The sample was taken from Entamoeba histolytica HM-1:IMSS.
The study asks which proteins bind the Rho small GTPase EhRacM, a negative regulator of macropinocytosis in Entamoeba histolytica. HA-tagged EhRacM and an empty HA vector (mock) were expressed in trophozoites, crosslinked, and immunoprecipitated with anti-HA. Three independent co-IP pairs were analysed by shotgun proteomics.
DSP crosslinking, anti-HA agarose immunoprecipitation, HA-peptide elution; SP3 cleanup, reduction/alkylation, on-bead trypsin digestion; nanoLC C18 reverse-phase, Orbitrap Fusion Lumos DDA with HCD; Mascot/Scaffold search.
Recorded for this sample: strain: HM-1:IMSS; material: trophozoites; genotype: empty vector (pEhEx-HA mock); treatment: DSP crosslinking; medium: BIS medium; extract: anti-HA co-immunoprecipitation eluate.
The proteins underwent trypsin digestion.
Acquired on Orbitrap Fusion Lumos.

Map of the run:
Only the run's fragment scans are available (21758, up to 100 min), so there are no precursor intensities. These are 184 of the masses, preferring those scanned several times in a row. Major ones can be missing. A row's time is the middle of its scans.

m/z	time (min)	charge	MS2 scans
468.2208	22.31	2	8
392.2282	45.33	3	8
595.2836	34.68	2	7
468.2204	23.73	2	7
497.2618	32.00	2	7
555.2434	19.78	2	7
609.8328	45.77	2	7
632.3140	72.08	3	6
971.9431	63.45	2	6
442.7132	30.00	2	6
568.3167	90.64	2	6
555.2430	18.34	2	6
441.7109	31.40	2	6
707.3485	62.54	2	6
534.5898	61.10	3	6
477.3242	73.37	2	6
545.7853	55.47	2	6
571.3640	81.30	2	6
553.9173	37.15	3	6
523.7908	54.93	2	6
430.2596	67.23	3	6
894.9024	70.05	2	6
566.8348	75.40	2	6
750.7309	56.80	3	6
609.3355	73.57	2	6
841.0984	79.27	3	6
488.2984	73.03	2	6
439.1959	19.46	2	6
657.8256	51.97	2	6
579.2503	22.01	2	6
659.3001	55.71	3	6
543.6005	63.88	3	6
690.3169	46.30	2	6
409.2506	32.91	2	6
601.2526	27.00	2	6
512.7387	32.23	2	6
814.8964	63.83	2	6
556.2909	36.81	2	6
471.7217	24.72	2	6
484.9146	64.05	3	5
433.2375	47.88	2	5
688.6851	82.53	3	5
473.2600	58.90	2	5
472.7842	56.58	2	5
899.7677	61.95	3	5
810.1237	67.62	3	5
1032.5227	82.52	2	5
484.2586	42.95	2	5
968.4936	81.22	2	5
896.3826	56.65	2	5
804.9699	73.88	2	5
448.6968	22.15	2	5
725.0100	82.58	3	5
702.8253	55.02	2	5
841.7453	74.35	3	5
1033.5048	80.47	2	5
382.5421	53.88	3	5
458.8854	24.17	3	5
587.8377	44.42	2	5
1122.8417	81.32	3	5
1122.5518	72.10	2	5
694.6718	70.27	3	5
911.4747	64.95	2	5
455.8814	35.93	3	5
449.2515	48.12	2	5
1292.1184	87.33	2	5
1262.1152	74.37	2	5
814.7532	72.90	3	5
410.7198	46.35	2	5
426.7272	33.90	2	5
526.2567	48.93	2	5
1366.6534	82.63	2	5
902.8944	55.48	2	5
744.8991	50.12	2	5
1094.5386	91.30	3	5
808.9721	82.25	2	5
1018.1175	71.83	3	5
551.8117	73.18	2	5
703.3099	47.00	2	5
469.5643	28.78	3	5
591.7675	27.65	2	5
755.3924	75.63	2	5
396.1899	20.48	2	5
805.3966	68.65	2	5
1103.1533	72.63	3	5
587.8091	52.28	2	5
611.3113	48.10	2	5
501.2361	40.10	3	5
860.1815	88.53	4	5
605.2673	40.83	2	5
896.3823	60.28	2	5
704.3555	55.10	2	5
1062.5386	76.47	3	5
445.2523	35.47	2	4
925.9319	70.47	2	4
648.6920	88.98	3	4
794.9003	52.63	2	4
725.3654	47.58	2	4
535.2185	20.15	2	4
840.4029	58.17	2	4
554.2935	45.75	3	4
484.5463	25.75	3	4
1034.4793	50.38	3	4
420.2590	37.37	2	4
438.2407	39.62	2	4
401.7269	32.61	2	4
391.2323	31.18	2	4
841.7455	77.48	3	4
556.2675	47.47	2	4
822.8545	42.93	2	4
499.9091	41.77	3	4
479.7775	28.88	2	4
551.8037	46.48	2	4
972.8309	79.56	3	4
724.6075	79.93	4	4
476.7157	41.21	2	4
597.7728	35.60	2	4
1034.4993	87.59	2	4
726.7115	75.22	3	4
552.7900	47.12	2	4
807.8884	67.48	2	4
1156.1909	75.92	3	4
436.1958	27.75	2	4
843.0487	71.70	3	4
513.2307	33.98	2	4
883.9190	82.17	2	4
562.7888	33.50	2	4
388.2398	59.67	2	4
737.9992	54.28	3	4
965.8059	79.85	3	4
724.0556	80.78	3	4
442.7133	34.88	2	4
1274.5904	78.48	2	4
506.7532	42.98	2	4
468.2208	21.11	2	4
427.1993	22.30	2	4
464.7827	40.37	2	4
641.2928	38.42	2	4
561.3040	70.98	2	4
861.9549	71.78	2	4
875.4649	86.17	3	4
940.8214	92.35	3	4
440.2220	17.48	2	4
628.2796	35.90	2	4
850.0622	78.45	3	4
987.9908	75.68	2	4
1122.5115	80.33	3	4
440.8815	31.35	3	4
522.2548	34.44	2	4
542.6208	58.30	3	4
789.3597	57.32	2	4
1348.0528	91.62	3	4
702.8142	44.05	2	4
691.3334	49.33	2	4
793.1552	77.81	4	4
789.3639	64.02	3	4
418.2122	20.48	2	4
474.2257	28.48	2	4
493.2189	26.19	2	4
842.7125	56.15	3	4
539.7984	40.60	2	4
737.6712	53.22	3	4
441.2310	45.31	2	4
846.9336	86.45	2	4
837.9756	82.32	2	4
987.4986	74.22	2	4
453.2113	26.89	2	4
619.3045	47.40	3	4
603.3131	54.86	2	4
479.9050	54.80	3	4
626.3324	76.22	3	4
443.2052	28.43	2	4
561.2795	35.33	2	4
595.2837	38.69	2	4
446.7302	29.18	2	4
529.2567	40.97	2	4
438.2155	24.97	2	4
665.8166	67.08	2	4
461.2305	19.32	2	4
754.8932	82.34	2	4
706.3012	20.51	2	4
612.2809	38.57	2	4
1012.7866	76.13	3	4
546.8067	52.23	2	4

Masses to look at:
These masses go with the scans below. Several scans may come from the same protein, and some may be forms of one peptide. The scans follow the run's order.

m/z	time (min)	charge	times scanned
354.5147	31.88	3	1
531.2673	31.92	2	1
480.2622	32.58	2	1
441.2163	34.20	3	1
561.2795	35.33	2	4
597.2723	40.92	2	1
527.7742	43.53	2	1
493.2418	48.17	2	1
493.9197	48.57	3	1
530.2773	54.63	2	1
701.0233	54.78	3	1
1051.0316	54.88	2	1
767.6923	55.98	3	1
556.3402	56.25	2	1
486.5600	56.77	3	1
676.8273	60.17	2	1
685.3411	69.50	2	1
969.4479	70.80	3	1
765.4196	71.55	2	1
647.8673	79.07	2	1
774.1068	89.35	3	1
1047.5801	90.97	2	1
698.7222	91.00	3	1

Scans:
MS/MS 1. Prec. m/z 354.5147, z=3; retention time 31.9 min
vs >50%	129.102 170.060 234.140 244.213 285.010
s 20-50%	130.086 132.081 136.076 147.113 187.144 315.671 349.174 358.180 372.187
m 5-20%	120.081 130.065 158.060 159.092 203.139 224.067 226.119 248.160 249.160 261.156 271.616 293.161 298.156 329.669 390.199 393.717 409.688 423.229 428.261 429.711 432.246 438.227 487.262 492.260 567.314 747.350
Possible identities:
#1 WKEDLENK (confidence 99%)
From: Ras-related protein Rab (EHI_177520, A0A8U0WPU0)
Labelled peaks:
  129.10 y1-H2O
  130.09 y1-NH3
  147.11 y1
  159.09 imm(W)
  261.16 y2
  271.62 b4-NH3^2+
  298.16 b2-NH3
  372.19 y3-H2O
  390.20 y3
  429.71 y7-NH3^2+
  438.23 y7^2+
  747.35 y6

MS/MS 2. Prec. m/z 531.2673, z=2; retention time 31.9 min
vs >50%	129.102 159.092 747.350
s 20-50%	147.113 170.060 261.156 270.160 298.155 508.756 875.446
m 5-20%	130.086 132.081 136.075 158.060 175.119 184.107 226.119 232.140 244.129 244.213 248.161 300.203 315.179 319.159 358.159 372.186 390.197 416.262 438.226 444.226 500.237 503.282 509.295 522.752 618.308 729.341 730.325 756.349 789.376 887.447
Same neutral mass as scan 1, in a different charge state and at about the same time. The peaks in common include scan 1's y1, y2, y3, y6 and y7^2+.
Possible identities:
#1 WKEDLENK (confidence 99%)
From: Ras-related protein Rab (EHI_177520, A0A8U0WPU0)
Labelled peaks:
  129.10 y1-H2O
  130.09 y1-NH3
  147.11 y1
  159.09 imm(W)
  244.13 y2-NH3
  261.16 y2
  298.16 b2-NH3
  315.18 b2
  358.16 internal EDL
  372.19 y3-H2O
  390.20 y3
  438.23 y7^2+
  444.23 b3
  503.28 y4
  522.75 prec-NH3^2+
  618.31 y5
  729.34 y6-H2O
  730.33 y6-NH3
  747.35 y6
  875.45 y7

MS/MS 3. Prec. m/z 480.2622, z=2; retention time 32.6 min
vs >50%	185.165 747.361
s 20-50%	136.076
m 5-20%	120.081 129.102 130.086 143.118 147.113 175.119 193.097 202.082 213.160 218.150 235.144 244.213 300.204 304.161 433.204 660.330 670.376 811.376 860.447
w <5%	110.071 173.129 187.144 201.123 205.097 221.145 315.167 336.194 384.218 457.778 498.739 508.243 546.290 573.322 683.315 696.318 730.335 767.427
Possible identities:
#1 VISNIEER (confidence 99%)
From: Queuosine 5'-phosphate N-glycosylase/hydrolase (EHI_098190, C4LXA2)
Labelled peaks:
  173.13 internal IS-CO
  175.12 y1
  185.17 a2
  201.12 internal IS
  202.08 internal SN
  213.16 b2
  304.16 y2
  315.17 internal ISN
  433.20 y3
  546.29 y4
  660.33 y5
  730.34 y6-NH3
  747.36 y6
  860.45 y7

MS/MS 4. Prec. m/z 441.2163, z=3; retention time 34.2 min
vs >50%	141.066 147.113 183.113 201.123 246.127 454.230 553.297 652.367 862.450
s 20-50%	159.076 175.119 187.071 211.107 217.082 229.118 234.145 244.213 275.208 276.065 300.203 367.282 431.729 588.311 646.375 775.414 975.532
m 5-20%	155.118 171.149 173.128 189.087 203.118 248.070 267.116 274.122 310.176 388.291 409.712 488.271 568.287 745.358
Possible identities:
#1 ADC[Carbamidomethyl]LSEEELKK (confidence 99%)
From: Ras-related protein Rab (EHI_177520, A0A8U0WPU0)
Labelled peaks:
  147.11 y1
  159.08 a2
  187.07 b2
  275.21 y2
  388.29 y3
  431.73 y7^2+
  488.27 y8^2+
  568.29 y9^2+
  646.38 y5
  775.41 y6
  862.45 y7
  975.53 y8

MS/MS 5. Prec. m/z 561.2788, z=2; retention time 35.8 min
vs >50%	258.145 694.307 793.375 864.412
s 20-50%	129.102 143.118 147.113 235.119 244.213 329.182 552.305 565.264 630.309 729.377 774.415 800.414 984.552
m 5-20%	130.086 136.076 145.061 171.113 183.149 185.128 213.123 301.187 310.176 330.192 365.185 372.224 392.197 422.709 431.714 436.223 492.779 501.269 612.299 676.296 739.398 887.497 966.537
Possible identities:
#1 SGLAVEEAM[Oxidation]AK (confidence 99%)
From: Ras-related protein Rab (EHI_177520, A0A8U0WPU0)
Labelled peaks:
  129.10 y1-H2O
  130.09 y1-NH3
  143.12 internal GL-CO
  145.06 b2
  147.11 y1
  171.11 internal GL
  185.13 internal LA
  258.15 b3
  301.19 a4
  329.18 b4
  365.19 y3
  372.22 y4-CH4SO
  436.22 y4
  501.27 y5-CH4SO
  565.26 y5
  630.31 y6-CH4SO
  676.30 y6-H2O
  694.31 y6
  729.38 y7-CH4SO
  793.38 y7
  800.41 y8-CH4SO
  864.41 y8

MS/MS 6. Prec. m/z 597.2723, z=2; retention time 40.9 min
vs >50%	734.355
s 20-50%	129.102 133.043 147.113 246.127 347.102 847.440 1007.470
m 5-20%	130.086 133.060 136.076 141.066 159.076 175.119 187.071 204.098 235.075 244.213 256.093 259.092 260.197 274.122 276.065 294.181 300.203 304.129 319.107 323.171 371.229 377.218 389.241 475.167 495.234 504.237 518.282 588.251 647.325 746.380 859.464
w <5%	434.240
Against scan 4, the neutral mass is about 128.10 Da lighter. The peaks in common include scan 4's b2 and y1. Moved by the same mass: scan 4's y3 to 260.20 (y2 here), y5 to 518.28 (y4 here), y6 to 647.33 (y5 here), y7 to 734.36 (y6 here), y8 to 847.44 (y7 here).
Possible identities:
#1 ADC[Carbamidomethyl]LSEEELK (confidence 99%)
From: Ras-related protein Rab (EHI_177520, A0A8U0WPU0)
Labelled peaks:
  129.10 y1-H2O
  130.09 y1-NH3
  133.04 imm(C(cam))
  147.11 y1
  159.08 a2
  187.07 b2
  246.13 internal C[Carbamidomethyl]L-CO
  259.09 internal EE
  260.20 y2
  274.12 internal C[Carbamidomethyl]L
  276.07 internal DC[Carbamidomethyl]
  319.11 a3
  347.10 b3
  371.23 y3-H2O
  389.24 y3
  475.17 internal SEEE
  495.23 y8-H2O^2+
  504.24 y8^2+
  518.28 y4
  647.33 y5
  734.36 y6
  847.44 y7
  1007.47 y8

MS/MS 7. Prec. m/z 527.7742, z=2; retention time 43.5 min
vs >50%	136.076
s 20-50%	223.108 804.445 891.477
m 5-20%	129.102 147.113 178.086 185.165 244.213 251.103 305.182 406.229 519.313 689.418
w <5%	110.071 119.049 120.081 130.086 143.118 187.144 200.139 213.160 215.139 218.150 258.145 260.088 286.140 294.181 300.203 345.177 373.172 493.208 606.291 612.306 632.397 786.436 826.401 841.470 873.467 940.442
Possible identities:
#1 YSDGILTSAK (confidence 99%)
From: Ras-related protein Rab (EHI_177520, A0A8U0WPU0)
Labelled peaks:
  129.10 y1-H2O
  130.09 y1-NH3
  136.08 imm(Y)
  147.11 y1
  187.14 internal LT-CO
  200.14 y2-H2O
  215.14 internal LT
  218.15 y2
  223.11 a2
  251.10 b2
  260.09 internal SDG
  286.14 internal DGI
  305.18 y3
  373.17 internal SDGI
  406.23 y4
  519.31 y5
  632.40 y6
  689.42 y7
  786.44 y8-H2O
  804.45 y8
  873.47 y9-H2O
  891.48 y9

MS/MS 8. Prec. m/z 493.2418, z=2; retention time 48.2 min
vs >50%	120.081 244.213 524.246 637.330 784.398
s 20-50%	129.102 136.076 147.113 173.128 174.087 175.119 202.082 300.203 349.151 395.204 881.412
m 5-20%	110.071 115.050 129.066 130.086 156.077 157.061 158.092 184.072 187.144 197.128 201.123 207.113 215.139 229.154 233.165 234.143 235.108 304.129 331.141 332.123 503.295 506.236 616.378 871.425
Possible identities:
#1 NSFIEGYR (confidence 99%)
From: Queuosine 5'-phosphate N-glycosylase/hydrolase (EHI_098190, C4LXA2)
Labelled peaks:
  120.08 imm(F)
  136.08 imm(Y)
  158.09 y1-NH3
  174.09 a2
  175.12 y1
  184.07 b2-H2O
  202.08 b2
  207.11 internal SF-CO
  235.11 internal SF
  331.14 b3-H2O
  332.12 b3-NH3
  349.15 b3
  395.20 y3
  506.24 y4-H2O
  524.25 y4
  637.33 y5
  784.40 y6
  871.43 y7

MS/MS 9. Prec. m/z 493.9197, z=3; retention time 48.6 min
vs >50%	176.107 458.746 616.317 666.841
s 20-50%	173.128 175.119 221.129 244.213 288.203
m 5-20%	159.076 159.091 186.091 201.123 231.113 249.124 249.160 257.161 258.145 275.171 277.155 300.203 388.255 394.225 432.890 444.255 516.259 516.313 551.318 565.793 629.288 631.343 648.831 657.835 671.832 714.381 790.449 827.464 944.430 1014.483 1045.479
Possible identities:
#1 FTTVDERDVELR (confidence 99%)
From: Ras-related protein Rab (EHI_177520, A0A8U0WPU0)
Labelled peaks:
  173.13 internal TV-CO
  175.12 y1
  201.12 internal TV
  221.13 a2
  231.11 b2-H2O
  249.12 b2
  288.20 y2
  394.23 y6^2+
  458.75 y7^2+
  516.26 y8^2+
  516.31 y4
  565.79 y9^2+
  616.32 y10^2+
  631.34 y5
  657.84 y11-H2O^2+
  666.84 y11^2+
  1014.48 y8-NH3

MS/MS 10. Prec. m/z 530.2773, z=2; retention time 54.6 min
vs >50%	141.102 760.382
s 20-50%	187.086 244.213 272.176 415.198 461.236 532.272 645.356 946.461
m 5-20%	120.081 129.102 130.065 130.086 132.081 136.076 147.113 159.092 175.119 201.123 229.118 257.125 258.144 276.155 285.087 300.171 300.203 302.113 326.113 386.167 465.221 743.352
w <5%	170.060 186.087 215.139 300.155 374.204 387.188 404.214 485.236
Possible identities:
#1 LWDIAGQEK (confidence 99%)
From: Ras-related protein Rab (EHI_177520, A0A8U0WPU0)
Labelled peaks:
  129.10 y1-H2O
  130.09 y1-NH3
  147.11 y1
  159.09 imm(W)
  186.09 internal GQ
  201.12 internal DI-CO
  229.12 internal DI
  257.13 internal AGQ
  258.14 y2-H2O
  272.18 a2
  276.16 y2
  300.16 internal DIA
  300.17 b2
  302.11 internal WD
  386.17 internal AGQE
  387.19 y3-NH3
  404.21 y3
  415.20 b3
  461.24 y4
  465.22 y8-NH3^2+
  532.27 y5
  645.36 y6
  743.35 y7-NH3
  760.38 y7
  946.46 y8

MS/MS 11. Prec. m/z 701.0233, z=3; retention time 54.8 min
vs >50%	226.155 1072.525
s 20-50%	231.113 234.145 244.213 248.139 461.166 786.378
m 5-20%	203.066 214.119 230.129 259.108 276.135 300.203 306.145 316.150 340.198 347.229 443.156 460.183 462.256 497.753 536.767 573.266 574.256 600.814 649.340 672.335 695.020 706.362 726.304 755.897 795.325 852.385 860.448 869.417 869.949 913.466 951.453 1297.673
Possible identities:
#1 QFSDLVNPKPDANNVDISK (confidence 99%)
From: Ras-related protein Rab (EHI_177520, A0A8U0WPU0)
Labelled peaks:
  203.07 internal SD
  214.12 internal VN
  226.16 internal PK
  234.15 y2
  248.14 a2
  259.11 b2-NH3
  276.14 b2
  316.15 internal SDL
  340.20 internal NPK
  347.23 y3
  460.18 b4-H2O
  461.17 b4-NH3
  462.26 y4
  536.77 y10^2+
  573.27 b5-H2O
  574.26 b5-NH3
  600.81 y11^2+
  649.34 y12^2+
  672.34 b6-H2O
  695.02 prec-H2O^3+
  706.36 y13^2+
  755.90 y14^2+
  786.38 b7-H2O
  860.45 y8
  869.95 y16^2+
  913.47 y17^2+
  1072.53 y10
  1297.67 y12

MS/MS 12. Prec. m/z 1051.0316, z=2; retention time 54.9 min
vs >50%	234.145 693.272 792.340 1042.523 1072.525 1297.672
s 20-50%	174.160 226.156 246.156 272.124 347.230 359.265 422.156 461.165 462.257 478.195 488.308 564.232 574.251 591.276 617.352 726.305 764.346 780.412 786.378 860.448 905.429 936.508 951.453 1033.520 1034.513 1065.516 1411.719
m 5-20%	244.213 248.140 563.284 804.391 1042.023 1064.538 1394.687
The same neutral mass as scan 11, in a different charge state and at about the same time. Recurring here: scan 11's y2, y3, y4, y8, y10 and y12.
Possible identities:
#1 QFSDLVNPKPDANNVDISK (confidence 99%)
From: Ras-related protein Rab (EHI_177520, A0A8U0WPU0)
Labelled peaks:
  226.16 internal PK
  234.15 y2
  248.14 a2
  347.23 y3
  461.17 b4-NH3
  462.26 y4
  478.20 b4
  563.28 a5
  574.25 b5-NH3
  591.28 b5
  786.38 b7-H2O
  804.39 b7
  860.45 y8
  1042.02 prec-H2O^2+
  1042.52 prec-NH3^2+
  1072.53 y10
  1297.67 y12
  1394.69 y13-NH3
  1411.72 y13

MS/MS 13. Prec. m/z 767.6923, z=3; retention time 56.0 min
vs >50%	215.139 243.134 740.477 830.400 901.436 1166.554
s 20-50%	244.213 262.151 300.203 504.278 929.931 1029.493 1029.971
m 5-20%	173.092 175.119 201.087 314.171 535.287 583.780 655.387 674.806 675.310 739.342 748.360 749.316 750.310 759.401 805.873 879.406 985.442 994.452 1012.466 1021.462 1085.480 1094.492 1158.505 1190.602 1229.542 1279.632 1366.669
Possible identities:
#1 IEAETFDESIHQAPNDIESR (confidence 99%)
From: Queuosine 5'-phosphate N-glycosylase/hydrolase (EHI_098190, C4LXA2)
Labelled peaks:
  173.09 internal EA-CO
  175.12 y1
  201.09 internal EA
  215.14 a2
  243.13 b2
  262.15 y2
  314.17 b3
  504.28 y4
  583.78 y10^2+
  748.36 y13^2+
  805.87 y14^2+
  830.40 y7
  879.41 y15^2+
  901.44 y8
  929.93 y16^2+
  985.44 y17-H2O^2+
  994.45 y17^2+
  1012.47 y9-NH3
  1021.46 y18-NH3^2+
  1029.49 y9
  1029.97 y18^2+
  1085.48 y19-H2O^2+
  1094.49 y19^2+
  1166.55 y10
  1279.63 y11
  1366.67 y12

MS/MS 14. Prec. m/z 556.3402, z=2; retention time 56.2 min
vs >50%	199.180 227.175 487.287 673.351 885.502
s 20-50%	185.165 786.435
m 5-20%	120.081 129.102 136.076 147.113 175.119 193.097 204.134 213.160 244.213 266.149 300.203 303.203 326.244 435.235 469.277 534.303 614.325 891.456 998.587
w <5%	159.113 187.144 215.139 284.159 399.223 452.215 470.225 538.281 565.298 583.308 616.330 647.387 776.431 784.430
Possible identities:
#1 IIVIGEPSVGK (confidence 99%)
From: Ras-related protein Rab (EHI_177520, A0A8U0WPU0)
Labelled peaks:
  129.10 y1-H2O
  147.11 y1
  185.17 internal IV-CO
  199.18 a2
  204.13 y2
  213.16 internal IV
  227.18 b2
  266.15 internal PSV-H2O
  284.16 internal PSV
  303.20 y3
  326.24 b3
  399.22 internal VIGE
  469.28 y5-H2O
  487.29 y5
  616.33 y6
  673.35 y7
  786.44 y8
  885.50 y9
  998.59 y10

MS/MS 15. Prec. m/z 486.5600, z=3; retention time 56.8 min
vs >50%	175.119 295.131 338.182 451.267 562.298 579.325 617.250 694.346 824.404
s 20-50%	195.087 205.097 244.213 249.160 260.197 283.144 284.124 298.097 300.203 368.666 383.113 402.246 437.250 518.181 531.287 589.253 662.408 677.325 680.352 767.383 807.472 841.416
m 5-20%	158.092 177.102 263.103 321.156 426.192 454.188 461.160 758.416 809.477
Possible identities:
#1 YC[Carbamidomethyl]HGVFDQLYR (confidence 99%)
From: Ras-related protein Rab (EHI_177520, A0A8U0WPU0)
Labelled peaks:
  158.09 y1-NH3
  175.12 y1
  195.09 internal HG
  263.10 internal FD
  298.10 internal C[Carbamidomethyl]H
  321.16 y2-NH3
  338.18 y2
  451.27 y3
  454.19 internal C[Carbamidomethyl]HGV
  461.16 b3
  518.18 b4
  562.30 y4-NH3
  579.33 y4
  589.25 a5
  617.25 b5
  677.33 y5-NH3
  694.35 y5
  841.42 y6
Apparently also in the isolation window: KTEHVVIPEGVNIEINR (4+), giving y3 402.25, y4 531.29, y6 758.42, b7 807.47

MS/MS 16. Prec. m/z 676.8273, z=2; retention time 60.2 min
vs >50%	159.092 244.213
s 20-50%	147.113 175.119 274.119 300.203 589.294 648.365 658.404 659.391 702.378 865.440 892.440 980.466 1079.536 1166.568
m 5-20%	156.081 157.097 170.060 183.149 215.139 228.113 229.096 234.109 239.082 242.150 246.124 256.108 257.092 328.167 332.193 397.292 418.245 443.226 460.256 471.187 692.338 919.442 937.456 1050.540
Possible identities:
#1 WSVDYIEQNAK (confidence 99%)
From: Queuosine 5'-phosphate N-glycosylase/hydrolase (EHI_098190, C4LXA2)
Labelled peaks:
  147.11 y1
  159.09 imm(W)
  246.12 a2
  256.11 b2-H2O
  274.12 b2
  332.19 y3
  443.23 y4-NH3
  460.26 y4
  589.29 y5
  702.38 y6
  865.44 y7
  980.47 y8
  1079.54 y9
  1166.57 y10

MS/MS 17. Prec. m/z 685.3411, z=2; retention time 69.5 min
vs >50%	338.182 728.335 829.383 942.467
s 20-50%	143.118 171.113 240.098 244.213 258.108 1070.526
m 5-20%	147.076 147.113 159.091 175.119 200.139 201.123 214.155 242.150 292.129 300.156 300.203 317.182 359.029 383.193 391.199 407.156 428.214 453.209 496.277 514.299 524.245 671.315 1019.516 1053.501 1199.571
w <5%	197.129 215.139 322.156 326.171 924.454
Possible identities:
#1 GLEQLTGFADYR (confidence 99%)
From: Queuosine 5'-phosphate N-glycosylase/hydrolase (EHI_098190, C4LXA2)
Labelled peaks:
  143.12 a2
  171.11 b2
  175.12 y1
  197.13 internal LT-H2O
  214.16 internal QL-CO
  215.14 internal LT
  240.10 internal EQ-H2O
  242.15 internal QL
  258.11 internal EQ
  300.16 b3
  338.18 y2
  428.21 b4
  453.21 y3
  524.25 y4
  671.32 y5
  728.34 y6
  829.38 y7
  924.45 y8-H2O
  942.47 y8
  1053.50 y9-NH3
  1070.53 y9
  1199.57 y10

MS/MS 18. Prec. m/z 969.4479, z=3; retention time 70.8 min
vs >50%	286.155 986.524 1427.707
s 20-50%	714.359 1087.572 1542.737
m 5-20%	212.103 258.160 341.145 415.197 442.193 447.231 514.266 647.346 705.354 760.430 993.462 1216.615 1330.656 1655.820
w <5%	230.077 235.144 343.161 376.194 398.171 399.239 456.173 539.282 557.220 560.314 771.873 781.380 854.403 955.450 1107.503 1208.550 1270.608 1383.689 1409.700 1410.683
Possible identities:
#1 VYYN[Deamidated]GAHGAIIM[Oxidation]YDLTNPDTFAATDR (confidence 45%)
From: Ras-related protein Rab (EHI_177520, A0A8U0WPU0), if the peptide is right
Labelled peaks:
  235.14 a2
  781.38 y7
  993.46 y9
  1107.50 y10
  1208.55 y11

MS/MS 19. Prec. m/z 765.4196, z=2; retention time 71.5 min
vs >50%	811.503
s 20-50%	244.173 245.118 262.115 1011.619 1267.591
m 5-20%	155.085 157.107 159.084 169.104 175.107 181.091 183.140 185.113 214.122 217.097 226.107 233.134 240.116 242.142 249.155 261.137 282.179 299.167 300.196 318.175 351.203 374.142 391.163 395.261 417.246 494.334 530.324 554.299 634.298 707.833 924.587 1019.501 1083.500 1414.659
Possible identities:
#1 FNEQSIPALLVGNK (confidence 99%)
From: Ras-related protein Rab (EHI_177520, A0A8U0WPU0)
Labelled peaks:
  262.12 b2
  282.18 internal IPA
  318.18 y3
  374.14 b3-NH3
  391.16 b3
  417.25 y4
  494.33 internal PALLV
  530.32 y5
  811.50 y8
  924.59 y9
  1011.62 y10

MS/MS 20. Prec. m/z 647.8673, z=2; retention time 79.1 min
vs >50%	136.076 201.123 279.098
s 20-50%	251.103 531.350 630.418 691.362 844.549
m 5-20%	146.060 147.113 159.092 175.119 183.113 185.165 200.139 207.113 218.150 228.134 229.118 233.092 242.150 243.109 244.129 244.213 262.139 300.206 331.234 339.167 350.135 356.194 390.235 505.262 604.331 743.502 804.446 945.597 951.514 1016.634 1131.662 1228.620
Possible identities:
#1 YDATTLVSLIAK (confidence 99%)
From: Queuosine 5'-phosphate N-glycosylase/hydrolase (EHI_098190, C4LXA2)
Labelled peaks:
  136.08 imm(Y)
  147.11 y1
  200.14 y2-H2O
  201.12 y2-NH3
  218.15 y2
  251.10 a2
  279.10 b2
  331.23 y3
  350.14 b3
  531.35 y5
  630.42 y6
  743.50 y7
  844.55 y8
  945.60 y9
  1016.63 y10
  1131.66 y11

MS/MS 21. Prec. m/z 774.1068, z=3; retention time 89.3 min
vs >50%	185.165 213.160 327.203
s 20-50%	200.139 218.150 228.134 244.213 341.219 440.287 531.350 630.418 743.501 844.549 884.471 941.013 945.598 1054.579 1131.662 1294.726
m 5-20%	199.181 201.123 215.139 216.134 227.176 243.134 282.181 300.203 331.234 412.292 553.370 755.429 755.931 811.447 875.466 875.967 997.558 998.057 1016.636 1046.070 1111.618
Against scan 20, this peptide measures about 1025.58 Da heavier. Recurring here: scan 20's y3, y5, y6, y7, y8, y9, y10 and y11.
Possible identities:
#1 VLNLLEESKYDATTLVSLIAK (confidence 99%)
From: Queuosine 5'-phosphate N-glycosylase/hydrolase (EHI_098190, C4LXA2)
Labelled peaks:
  185.17 a2
  199.18 internal LL-CO
  200.14 y2-H2O
  201.12 y2-NH3
  213.16 b2
  215.14 internal TL
  216.13 internal SK
  218.15 y2
  227.18 internal LL
  228.13 internal LN
  243.13 internal LE
  327.20 b3
  331.23 y3
  341.22 internal LNL
  412.29 a4
  440.29 b4
  531.35 y5
  553.37 b5
  630.42 y6
  743.50 y7
  755.43 y14^2+
  755.93 y14^2+ isotope
  844.55 y8
  875.47 y16-H2O^2+
  875.97 y16-NH3^2+
  884.47 y16^2+
  941.01 y17^2+
  945.60 y9
  997.56 y18^2+
  998.06 y18^2+ isotope
  1016.64 y10
  1046.07 y19-NH3^2+
  1054.58 y19^2+
  1131.66 y11
  1294.73 y12

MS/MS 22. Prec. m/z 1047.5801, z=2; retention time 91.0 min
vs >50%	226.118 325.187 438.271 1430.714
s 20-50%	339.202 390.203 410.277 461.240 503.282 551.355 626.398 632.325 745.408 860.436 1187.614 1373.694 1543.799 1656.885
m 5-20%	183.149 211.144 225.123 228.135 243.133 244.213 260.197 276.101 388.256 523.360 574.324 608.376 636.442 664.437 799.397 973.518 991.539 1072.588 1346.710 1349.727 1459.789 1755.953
Possible identities:
#1 IPQVLLGWDVLDIEDQLK (confidence 99%)
From: Queuosine 5'-phosphate N-glycosylase/hydrolase (EHI_098190, C4LXA2)
Labelled peaks:
  183.15 a2
  211.14 b2
  225.12 internal IE-H2O
  226.12 internal PQ
  228.14 internal QV
  243.13 internal IE
  260.20 y2
  325.19 internal PQV
  339.20 b3
  388.26 y3
  410.28 a4
  438.27 b4
  503.28 y4
  523.36 a5
  551.36 b5
  608.38 internal PQVLLG
  632.33 y5
  636.44 a6
  664.44 b6
  745.41 y6
  860.44 y7
  973.52 y8
  1072.59 y9
  1187.61 y10
  1373.69 y11
  1430.71 y12
  1543.80 y13
  1656.89 y14
  1755.95 y15

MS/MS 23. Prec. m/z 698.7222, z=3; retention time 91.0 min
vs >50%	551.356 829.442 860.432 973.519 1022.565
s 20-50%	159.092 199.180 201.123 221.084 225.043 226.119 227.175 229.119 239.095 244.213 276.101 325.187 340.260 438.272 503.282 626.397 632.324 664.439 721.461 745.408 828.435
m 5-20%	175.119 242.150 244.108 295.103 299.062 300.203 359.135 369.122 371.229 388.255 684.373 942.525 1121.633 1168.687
The same neutral mass as scan 22, in a different charge state and at about the same time. The peaks in common include that scan's b5, b6, y3, y4, y5, y6, y7 and y8.
Possible identities:
#1 IPQVLLGWDVLDIEDQLK (confidence 99%)
From: Queuosine 5'-phosphate N-glycosylase/hydrolase (EHI_098190, C4LXA2)
Labelled peaks:
  159.09 imm(W)
  199.18 internal LL-CO
  201.12 internal LD-CO
  226.12 internal PQ
  227.18 internal LL
  229.12 internal LD
  242.15 internal QL
  244.11 internal GW
  325.19 internal PQV
  359.14 internal GWD
  371.23 y3-NH3
  388.26 y3
  438.27 b4
  503.28 y4
  551.36 b5
  632.32 y5
  664.44 b6
  721.46 b7
  745.41 y6
  860.43 y7
  973.52 y8
  1022.57 b9
  1121.63 b10

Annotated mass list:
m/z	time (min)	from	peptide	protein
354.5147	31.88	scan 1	WKEDLENK	Ras-related protein Rab (A0A8U0WPU0)
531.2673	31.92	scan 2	WKEDLENK	Ras-related protein Rab (A0A8U0WPU0)
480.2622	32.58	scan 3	VISNIEER	Queuosine 5'-phosphate N-glycosylase/hydrolase (C4LXA2)
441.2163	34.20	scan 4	ADC[Carbamidomethyl]LSEEELKK	Ras-related protein Rab (A0A8U0WPU0)
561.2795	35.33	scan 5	SGLAVEEAM[Oxidation]AK	Ras-related protein Rab (A0A8U0WPU0)
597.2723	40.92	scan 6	ADC[Carbamidomethyl]LSEEELK	Ras-related protein Rab (A0A8U0WPU0)
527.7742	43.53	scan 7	YSDGILTSAK	Ras-related protein Rab (A0A8U0WPU0)
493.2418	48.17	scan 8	NSFIEGYR	Queuosine 5'-phosphate N-glycosylase/hydrolase (C4LXA2)
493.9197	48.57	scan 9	FTTVDERDVELR	Ras-related protein Rab (A0A8U0WPU0)
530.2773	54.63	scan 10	LWDIAGQEK	Ras-related protein Rab (A0A8U0WPU0)
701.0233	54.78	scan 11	QFSDLVNPKPDANNVDISK	Ras-related protein Rab (A0A8U0WPU0)
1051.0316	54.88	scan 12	QFSDLVNPKPDANNVDISK	Ras-related protein Rab (A0A8U0WPU0)
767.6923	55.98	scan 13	IEAETFDESIHQAPNDIESR	Queuosine 5'-phosphate N-glycosylase/hydrolase (C4LXA2)
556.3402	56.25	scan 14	IIVIGEPSVGK	Ras-related protein Rab (A0A8U0WPU0)
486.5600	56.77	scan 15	YC[Carbamidomethyl]HGVFDQLYR	Ras-related protein Rab (A0A8U0WPU0)
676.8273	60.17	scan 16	WSVDYIEQNAK	Queuosine 5'-phosphate N-glycosylase/hydrolase (C4LXA2)
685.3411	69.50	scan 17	GLEQLTGFADYR	Queuosine 5'-phosphate N-glycosylase/hydrolase (C4LXA2)
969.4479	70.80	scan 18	VYYN[Deamidated]GAHGAIIM[Oxidation]YDLTNPDTFAATDR (only a guess)	Ras-related protein Rab (A0A8U0WPU0), if the peptide is right
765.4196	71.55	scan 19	FNEQSIPALLVGNK	Ras-related protein Rab (A0A8U0WPU0)
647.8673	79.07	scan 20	YDATTLVSLIAK	Queuosine 5'-phosphate N-glycosylase/hydrolase (C4LXA2)
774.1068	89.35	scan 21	VLNLLEESKYDATTLVSLIAK	Queuosine 5'-phosphate N-glycosylase/hydrolase (C4LXA2)
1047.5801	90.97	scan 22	IPQVLLGWDVLDIEDQLK	Queuosine 5'-phosphate N-glycosylase/hydrolase (C4LXA2)
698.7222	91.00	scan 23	IPQVLLGWDVLDIEDQLK	Queuosine 5'-phosphate N-glycosylase/hydrolase (C4LXA2)

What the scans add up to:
- Scans 1, 2, 4, 5, 6, 7, 9, 10, 11, 12, 14, 15 and 19: 11 peptides of Ras-related protein Rab (EHI_177520, A0A8U0WPU0). These scans cover residues 12-22, 29-39, 50-70, 103-110, 113-137, 151-171 and 179-197 of its 209 residues. Scan 18 may belong here too.
- Scans 3, 8, 13, 16, 17, 20, 21, 22 and 23: 8 peptides of Queuosine 5'-phosphate N-glycosylase/hydrolase (EHI_098190, C4LXA2). These scans cover residues 7-17, 37-56, 119-126, 145-165, 203-232 and 271-278 of its 305 residues.